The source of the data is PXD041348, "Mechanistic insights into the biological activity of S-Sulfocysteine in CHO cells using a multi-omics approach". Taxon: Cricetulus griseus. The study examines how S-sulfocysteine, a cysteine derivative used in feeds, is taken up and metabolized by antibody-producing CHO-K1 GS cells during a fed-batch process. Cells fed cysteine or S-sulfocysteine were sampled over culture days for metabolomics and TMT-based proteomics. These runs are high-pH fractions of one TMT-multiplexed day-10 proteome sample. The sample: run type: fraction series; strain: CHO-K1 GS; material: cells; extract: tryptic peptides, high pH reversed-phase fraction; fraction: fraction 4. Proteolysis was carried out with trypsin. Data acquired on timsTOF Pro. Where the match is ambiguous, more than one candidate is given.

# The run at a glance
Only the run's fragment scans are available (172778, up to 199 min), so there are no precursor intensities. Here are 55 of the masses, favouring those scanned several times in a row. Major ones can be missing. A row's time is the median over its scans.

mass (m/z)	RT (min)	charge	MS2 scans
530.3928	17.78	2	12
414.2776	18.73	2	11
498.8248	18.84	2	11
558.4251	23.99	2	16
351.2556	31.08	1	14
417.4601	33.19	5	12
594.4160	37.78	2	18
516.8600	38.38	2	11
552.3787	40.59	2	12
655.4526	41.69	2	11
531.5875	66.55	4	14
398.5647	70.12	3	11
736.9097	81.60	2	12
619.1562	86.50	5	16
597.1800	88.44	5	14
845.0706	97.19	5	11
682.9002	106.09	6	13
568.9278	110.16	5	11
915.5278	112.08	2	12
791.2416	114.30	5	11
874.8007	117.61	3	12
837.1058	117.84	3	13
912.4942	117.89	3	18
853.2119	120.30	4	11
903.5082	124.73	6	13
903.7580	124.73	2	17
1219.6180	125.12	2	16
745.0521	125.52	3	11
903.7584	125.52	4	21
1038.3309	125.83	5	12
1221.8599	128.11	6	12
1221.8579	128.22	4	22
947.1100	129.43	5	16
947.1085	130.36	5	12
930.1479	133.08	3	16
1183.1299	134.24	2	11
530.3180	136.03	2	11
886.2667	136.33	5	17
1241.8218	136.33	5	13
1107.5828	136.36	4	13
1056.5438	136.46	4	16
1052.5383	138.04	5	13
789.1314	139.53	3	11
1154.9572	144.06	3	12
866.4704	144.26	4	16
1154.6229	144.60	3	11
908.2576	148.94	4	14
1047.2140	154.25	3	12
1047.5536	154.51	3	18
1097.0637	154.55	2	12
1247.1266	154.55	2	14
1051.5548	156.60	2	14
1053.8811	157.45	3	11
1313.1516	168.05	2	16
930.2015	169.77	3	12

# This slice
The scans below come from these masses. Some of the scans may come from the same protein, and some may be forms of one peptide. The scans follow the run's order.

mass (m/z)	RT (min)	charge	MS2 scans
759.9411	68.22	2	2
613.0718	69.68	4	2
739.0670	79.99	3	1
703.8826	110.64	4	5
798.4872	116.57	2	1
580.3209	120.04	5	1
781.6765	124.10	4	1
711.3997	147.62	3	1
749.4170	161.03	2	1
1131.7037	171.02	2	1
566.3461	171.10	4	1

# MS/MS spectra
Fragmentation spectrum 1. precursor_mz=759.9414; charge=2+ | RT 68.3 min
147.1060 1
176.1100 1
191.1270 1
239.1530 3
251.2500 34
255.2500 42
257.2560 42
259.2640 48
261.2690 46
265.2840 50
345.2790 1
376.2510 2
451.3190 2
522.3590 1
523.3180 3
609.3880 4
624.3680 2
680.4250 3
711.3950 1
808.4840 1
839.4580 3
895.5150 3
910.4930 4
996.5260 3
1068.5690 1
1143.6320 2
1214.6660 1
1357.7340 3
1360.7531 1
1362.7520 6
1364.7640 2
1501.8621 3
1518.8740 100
Sequences that fit:
1) (tmtpro)-AFTSQASAK(tmtpro): probable, 90%
Labelled peaks: y1+ (451.3190) | y2+ (522.3590) | y3+ (609.3880) | y4+ (680.4250) | y5+ (808.4840) | y6+ (895.5150) | y8+ (1143.6320) | b1+ (376.2510) | b2+ (523.3180) | b3+ (624.3680) | b4+ (711.3950) | b5+ (839.4580) | b6+ (910.4930) | b8+ (1068.5690) | p+ (1518.8740)

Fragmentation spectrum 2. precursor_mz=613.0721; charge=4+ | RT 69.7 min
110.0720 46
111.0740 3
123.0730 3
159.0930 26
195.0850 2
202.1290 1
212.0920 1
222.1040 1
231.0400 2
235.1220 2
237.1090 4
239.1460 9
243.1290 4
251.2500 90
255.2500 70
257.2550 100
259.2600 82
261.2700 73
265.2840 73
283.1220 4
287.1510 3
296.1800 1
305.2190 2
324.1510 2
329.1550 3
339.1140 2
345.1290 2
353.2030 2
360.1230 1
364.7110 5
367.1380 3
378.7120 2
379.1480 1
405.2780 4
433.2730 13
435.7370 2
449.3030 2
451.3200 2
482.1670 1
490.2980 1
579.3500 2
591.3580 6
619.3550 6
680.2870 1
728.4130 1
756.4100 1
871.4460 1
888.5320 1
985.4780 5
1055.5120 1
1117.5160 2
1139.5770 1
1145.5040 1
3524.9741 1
Sequences that fit:
1) (tmtpro)-QWHNDC(cam)FNC(cam)K(tmtpro)K(tmtpro): confident, 99%
Labelled peaks: y1+ (451.3200) | y4++ (579.3500) | b1+ (433.2730) | b2+ (619.3550) | b3+ (756.4100) | b3++ (378.7120) | b4++ (435.7370) | b5+ (985.4780) | b6+ (1145.5040) | a1+ (405.2780) | a2+ (591.3580) | a3+ (728.4130) | a6+ (1117.5160) | immonium H (110.0720) | immonium W (159.0930) | immonium H isotope (111.0740)

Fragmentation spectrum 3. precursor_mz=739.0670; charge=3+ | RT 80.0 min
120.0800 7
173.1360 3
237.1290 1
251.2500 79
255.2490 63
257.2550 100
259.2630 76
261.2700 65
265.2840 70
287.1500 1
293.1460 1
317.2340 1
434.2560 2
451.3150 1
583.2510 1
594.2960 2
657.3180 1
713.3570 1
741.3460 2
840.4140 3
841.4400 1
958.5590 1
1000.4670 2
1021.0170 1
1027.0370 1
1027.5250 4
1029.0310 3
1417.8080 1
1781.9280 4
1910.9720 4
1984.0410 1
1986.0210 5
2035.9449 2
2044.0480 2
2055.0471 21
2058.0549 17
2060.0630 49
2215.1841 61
Sequences that fit:
1) (tmtpro)-EC(cam)FVC(cam)TAC(cam)K(tmtpro)K(tmtpro): probable, 90%
Labelled peaks: y1+ (451.3150) | y9+ (1781.9280) | b1+ (434.2560) | b2+ (594.2960) | b3+ (741.3460) | b4+ (840.4140) | b5+ (1000.4670) | a3+ (713.3570) | p+ (2215.1841) | immonium F (120.0800)

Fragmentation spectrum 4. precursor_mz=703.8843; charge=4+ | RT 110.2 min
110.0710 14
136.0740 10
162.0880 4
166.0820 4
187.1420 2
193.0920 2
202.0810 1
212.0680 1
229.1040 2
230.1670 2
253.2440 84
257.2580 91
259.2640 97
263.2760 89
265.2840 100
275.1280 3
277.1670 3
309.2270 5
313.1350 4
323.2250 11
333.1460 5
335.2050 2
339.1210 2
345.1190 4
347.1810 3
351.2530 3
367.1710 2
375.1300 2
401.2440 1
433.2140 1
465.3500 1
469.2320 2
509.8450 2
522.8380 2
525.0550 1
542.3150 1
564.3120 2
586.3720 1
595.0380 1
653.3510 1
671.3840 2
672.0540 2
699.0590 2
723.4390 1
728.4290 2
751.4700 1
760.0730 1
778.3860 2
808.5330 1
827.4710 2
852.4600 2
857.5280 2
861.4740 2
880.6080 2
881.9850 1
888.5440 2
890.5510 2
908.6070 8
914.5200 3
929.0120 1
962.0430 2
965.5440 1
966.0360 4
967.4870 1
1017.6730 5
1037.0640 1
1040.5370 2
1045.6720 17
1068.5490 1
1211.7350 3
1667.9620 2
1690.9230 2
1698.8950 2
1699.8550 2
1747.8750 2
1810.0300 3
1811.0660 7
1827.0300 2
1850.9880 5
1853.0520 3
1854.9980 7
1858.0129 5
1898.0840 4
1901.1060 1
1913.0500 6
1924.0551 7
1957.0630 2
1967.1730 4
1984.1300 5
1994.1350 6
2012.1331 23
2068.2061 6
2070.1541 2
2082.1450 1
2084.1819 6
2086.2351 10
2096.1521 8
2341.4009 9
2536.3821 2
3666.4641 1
Sequences that fit: no reliable match

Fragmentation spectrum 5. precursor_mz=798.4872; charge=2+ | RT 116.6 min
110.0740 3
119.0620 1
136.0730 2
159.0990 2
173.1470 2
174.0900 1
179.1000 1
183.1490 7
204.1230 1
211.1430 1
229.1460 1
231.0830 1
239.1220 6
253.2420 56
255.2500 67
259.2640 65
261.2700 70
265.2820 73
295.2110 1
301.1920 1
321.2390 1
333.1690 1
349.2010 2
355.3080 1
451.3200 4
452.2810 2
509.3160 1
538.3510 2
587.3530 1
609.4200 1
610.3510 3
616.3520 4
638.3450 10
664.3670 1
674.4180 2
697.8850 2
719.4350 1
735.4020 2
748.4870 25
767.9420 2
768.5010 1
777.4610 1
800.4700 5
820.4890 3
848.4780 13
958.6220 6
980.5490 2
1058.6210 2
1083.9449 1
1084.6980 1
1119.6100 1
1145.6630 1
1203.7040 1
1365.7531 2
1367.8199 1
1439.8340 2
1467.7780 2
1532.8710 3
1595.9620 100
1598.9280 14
Sequences that fit:
1) (tmtpro)-FGEPIPISK(tmtpro): probable, 90%
Labelled peaks: y1+ (451.3200) | y2+ (538.3510) | y4+ (748.4870) | y6+ (958.6220) | b1+ (452.2810) | b3+ (638.3450) | b4+ (735.4020) | b5+ (848.4780) | b7+ (1058.6210) | b8+ (1145.6630) | a3+ (610.3510) | a5+ (820.4890) | p+ (1595.9620)

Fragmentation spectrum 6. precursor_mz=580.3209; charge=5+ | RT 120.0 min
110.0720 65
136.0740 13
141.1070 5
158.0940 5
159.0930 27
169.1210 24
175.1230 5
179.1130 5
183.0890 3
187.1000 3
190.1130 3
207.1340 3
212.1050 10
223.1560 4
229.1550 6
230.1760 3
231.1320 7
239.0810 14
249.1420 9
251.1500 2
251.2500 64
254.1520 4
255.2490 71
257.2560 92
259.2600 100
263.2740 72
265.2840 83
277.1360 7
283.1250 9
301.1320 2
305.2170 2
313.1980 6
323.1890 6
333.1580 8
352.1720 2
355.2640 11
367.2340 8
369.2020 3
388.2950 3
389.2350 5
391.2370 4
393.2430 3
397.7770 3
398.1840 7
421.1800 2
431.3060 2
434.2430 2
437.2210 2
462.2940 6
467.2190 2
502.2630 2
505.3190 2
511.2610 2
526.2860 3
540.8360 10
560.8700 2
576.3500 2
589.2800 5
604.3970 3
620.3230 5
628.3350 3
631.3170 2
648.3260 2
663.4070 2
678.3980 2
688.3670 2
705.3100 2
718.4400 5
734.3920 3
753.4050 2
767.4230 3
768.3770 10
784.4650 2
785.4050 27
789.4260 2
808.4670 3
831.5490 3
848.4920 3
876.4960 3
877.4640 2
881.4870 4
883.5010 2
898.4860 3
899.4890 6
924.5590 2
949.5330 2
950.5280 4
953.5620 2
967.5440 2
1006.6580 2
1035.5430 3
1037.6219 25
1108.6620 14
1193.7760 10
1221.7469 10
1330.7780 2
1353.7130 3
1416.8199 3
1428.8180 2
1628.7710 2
Sequences that fit:
1) (tmtpro)-GK(tmtpro)ENALMPNWLHLPVGYHGR: confident, 99%
Labelled peaks: y3+ (369.2020) | y5+ (589.2800) | y7+ (785.4050) | y8+ (898.4860) | y9+ (1035.5430) | b2++ (397.7770) | b3++ (462.2940) | b4+ (1037.6219) | b5+ (1108.6620) | b6+ (1221.7469) | y1-NH3+ (158.0940) | y3-NH3+ (352.1720) | y7-NH3+ (768.3770) | b19-NH3++ (1353.7130) | int. PVG (254.1520) | int. LPVG (367.2340) | int. PNW (398.1840) | int. PNWLH (648.3260) | immonium H (110.0720) | immonium Y (136.0740) | immonium W (159.0930) | tag ion (305.2170)

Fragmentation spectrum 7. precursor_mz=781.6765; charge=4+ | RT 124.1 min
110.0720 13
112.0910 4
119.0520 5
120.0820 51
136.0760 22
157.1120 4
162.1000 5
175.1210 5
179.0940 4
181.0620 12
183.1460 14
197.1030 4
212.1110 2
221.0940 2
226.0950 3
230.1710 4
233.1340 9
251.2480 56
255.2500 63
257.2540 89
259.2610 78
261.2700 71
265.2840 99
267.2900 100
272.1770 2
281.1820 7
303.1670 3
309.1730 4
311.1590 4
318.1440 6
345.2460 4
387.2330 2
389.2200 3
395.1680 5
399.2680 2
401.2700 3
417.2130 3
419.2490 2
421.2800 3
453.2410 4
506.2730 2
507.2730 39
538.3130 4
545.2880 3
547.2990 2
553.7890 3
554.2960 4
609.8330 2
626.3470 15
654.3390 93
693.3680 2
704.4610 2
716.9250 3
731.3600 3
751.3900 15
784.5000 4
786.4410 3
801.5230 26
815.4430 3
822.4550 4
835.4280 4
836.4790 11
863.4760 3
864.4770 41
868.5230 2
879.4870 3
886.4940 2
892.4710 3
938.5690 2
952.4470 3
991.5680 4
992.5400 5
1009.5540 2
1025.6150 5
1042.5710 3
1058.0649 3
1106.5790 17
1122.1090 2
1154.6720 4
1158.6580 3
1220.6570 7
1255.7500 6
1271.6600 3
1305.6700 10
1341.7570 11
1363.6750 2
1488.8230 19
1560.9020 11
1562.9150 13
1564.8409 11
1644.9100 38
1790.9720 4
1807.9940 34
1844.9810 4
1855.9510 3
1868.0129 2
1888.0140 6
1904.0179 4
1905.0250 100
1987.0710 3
Sequences that fit:
1) (tmtpro)-SDFPIQNLPYGVFSTQSHPK(tmtpro)PR: confident, 99%
Labelled peaks: y1+ (175.1210) | y2+ (272.1770) | y3+ (704.4610) | y4+ (801.5230) | y4++ (401.2700) | y5+ (938.5690) | y6+ (1025.6150) | y9+ (1341.7570) | y10+ (1488.8230) | y12+ (1644.9100) | y13+ (1807.9940) | y14+ (1905.0250) | y15++ (1009.5540) | b2+ (507.2730) | b3+ (654.3390) | b4+ (751.3900) | b5+ (864.4770) | b6+ (992.5400) | b7+ (1106.5790) | y4-NH3+ (784.5000) | y13-NH3+ (1790.9720) | y14-NH3+ (1888.0140) | y16-NH3++ (1058.0649) | y17-NH3++ (1122.1090) | a3+ (626.3470) | a5+ (836.4790) | int. PYG (318.1440) | int. PYGV (417.2130) | immonium H (110.0720) | immonium F (120.0820) | immonium Y (136.0760)

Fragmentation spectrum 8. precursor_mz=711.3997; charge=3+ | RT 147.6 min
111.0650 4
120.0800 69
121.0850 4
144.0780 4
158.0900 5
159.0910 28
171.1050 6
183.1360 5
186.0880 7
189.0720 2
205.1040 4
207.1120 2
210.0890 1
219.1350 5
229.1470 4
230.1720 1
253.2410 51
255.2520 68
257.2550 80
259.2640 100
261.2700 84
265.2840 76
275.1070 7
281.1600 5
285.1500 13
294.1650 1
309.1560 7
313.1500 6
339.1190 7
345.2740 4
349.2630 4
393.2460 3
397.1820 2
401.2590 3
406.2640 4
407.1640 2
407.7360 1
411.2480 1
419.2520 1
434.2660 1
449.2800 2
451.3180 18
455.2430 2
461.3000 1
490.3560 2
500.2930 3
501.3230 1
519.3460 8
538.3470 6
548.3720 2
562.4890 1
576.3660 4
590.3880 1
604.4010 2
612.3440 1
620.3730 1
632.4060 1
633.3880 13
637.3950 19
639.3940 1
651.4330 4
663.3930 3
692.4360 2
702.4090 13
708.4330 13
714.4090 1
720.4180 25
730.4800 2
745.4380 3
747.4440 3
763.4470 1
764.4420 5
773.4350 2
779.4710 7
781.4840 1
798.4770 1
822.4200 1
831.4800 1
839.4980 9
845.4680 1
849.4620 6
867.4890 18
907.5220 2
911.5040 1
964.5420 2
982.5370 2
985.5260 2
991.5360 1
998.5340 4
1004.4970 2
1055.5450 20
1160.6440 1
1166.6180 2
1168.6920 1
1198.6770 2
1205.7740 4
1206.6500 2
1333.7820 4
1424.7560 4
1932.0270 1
Sequences that fit:
1) (tmtpro)-TLNSFMGLGQAAWK(tmtpro): confident, 99%
Labelled peaks: y1+ (451.3180) | y2+ (637.3950) | y3+ (708.4330) | y4+ (779.4710) | y5+ (907.5220) | y6+ (964.5420) | b1+ (406.2640) | b2+ (519.3460) | b3+ (633.3880) | b4+ (720.4180) | b5+ (867.4890) | b6+ (998.5340) | b7+ (1055.5450) | b11+ (1424.7560) | y2-NH3+ (620.3730) | b4-H2O+ (702.4090) | immonium F (120.0800) | immonium W (159.0910) | immonium F isotope (121.0850)

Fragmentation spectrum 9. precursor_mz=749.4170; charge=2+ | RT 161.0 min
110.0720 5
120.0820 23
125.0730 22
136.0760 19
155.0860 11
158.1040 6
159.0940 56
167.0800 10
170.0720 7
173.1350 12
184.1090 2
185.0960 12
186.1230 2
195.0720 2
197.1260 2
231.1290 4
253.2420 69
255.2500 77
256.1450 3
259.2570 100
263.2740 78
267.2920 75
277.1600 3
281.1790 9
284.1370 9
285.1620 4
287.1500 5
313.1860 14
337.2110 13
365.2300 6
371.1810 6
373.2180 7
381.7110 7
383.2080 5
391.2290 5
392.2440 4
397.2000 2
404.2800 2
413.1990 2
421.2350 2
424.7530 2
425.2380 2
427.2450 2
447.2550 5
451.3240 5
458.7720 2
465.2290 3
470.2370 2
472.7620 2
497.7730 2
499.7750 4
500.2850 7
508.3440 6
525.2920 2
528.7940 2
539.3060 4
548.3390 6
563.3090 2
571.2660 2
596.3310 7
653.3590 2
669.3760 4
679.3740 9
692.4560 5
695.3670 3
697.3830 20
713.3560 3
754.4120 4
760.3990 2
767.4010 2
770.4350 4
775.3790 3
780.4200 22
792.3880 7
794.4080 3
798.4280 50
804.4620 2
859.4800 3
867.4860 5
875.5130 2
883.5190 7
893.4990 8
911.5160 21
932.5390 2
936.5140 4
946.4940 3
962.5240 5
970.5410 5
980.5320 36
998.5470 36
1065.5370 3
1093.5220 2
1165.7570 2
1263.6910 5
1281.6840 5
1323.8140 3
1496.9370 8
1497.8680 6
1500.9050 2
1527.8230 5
Sequences that fit:
1) (tmtpro)-SFGTTISPWVV: confident, 99%
Labelled peaks: y4+ (500.2850) | b1+ (392.2440) | b2+ (539.3060) | b3+ (596.3310) | b4+ (697.3830) | b5+ (798.4280) | b6+ (911.5160) | b7+ (998.5470) | b9+ (1281.6840) | b4-H2O+ (679.3740) | b5-H2O+ (780.4200) | b6-H2O+ (893.4990) | b7-H2O+ (980.5320) | a5+ (770.4350) | a6+ (883.5190) | int. PWV (383.2080) | int. SPWV (470.2370) | immonium F (120.0820) | immonium W (159.0940)

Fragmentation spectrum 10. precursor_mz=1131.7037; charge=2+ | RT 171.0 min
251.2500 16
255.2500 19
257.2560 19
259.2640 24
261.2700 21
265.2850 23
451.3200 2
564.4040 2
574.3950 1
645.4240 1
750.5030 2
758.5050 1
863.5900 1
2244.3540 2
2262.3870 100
Sequences that fit:
1) (tmtpro)-IGVAIGDQILDLSVIK(tmtpro): probable, 90%
Labelled peaks: y1+ (451.3200) | y2+ (564.4040) | y4+ (750.5030) | y5+ (863.5900) | b3+ (574.3950) | b4+ (645.4240) | b5+ (758.5050) | p+ (2262.3870)

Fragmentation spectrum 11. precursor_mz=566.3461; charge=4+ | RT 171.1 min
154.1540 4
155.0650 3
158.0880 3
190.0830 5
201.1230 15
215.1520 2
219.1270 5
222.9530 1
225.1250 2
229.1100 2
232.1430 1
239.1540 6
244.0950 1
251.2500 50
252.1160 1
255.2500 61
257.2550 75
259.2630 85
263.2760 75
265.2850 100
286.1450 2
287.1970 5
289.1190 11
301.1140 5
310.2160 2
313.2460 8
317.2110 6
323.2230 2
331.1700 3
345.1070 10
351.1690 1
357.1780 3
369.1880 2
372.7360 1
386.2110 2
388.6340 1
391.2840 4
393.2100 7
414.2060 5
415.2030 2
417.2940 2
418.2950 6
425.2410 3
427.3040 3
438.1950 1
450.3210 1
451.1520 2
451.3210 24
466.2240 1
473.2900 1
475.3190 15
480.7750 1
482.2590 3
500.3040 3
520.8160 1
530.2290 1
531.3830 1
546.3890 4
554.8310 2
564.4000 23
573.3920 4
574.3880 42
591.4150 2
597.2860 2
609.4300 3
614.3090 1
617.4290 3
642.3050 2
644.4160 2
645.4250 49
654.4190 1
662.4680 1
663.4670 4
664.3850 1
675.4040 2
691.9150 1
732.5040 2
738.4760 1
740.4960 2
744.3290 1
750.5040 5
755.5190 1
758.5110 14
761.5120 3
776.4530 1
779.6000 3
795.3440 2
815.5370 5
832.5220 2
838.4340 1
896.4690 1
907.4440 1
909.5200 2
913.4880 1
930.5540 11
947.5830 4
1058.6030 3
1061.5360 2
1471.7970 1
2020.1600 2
The same neutral mass as scan 10, in a different charge state and at about the same time. Shared peaks include that scan's b3+, b4+, b5+, y1+, y2+ and y4+.
Sequences that fit:
1) (tmtpro)-IGVAIGDQILDLSVIK(tmtpro): probable, 90%
Labelled peaks: y1+ (451.3210) | y2+ (564.4000) | y3+ (663.4670) | y4+ (750.5040) | b1+ (418.2950) | b2+ (475.3190) | b3+ (574.3880) | b4+ (645.4250) | b5+ (758.5110) | b6+ (815.5370) | b7+ (930.5540) | b8+ (1058.6030) | y4-H2O+ (732.5040) | b5-H2O+ (740.4960) | a3+ (546.3890) | a4+ (617.4290) | int. GDQ (301.1140) | int. DQI (357.1780)

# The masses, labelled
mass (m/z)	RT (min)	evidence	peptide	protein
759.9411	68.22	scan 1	(tmtpro)-AFTSQASAK(tmtpro)	Fah
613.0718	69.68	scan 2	(tmtpro)-QWHNDC(cam)FNC(cam)K(tmtpro)K(tmtpro)	Fhl2
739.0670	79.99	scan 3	(tmtpro)-EC(cam)FVC(cam)TAC(cam)K(tmtpro)K(tmtpro)	Fhl2
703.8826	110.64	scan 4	unknown	-
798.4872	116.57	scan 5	(tmtpro)-FGEPIPISK(tmtpro)	Fah
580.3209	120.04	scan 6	(tmtpro)-GK(tmtpro)ENALMPNWLHLPVGYHGR	Fah
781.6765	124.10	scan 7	(tmtpro)-SDFPIQNLPYGVFSTQSHPK(tmtpro)PR	Fah
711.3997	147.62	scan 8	(tmtpro)-TLNSFMGLGQAAWK(tmtpro)	Fah
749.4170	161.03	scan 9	(tmtpro)-SFGTTISPWVV	Fah
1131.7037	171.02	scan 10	(tmtpro)-IGVAIGDQILDLSVIK(tmtpro)	Fah
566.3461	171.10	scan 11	(tmtpro)-IGVAIGDQILDLSVIK(tmtpro)	Fah

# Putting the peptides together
- Scans 1, 5, 6, 7, 8, 9, 10 and 11: 7 peptides of Fumarylacetoacetase (Fah, A0A3L7HX59). These scans cover residues 10-47, 66-79, 106-114, 143-162, 212-220 and 254-264 of its 419 residues.
- Scans 2 and 3: 2 peptides of Four and a half LIM domains 2 (Fhl2, G3H5P2). These scans cover residues 184-193 and 243-253 of its 279 residues.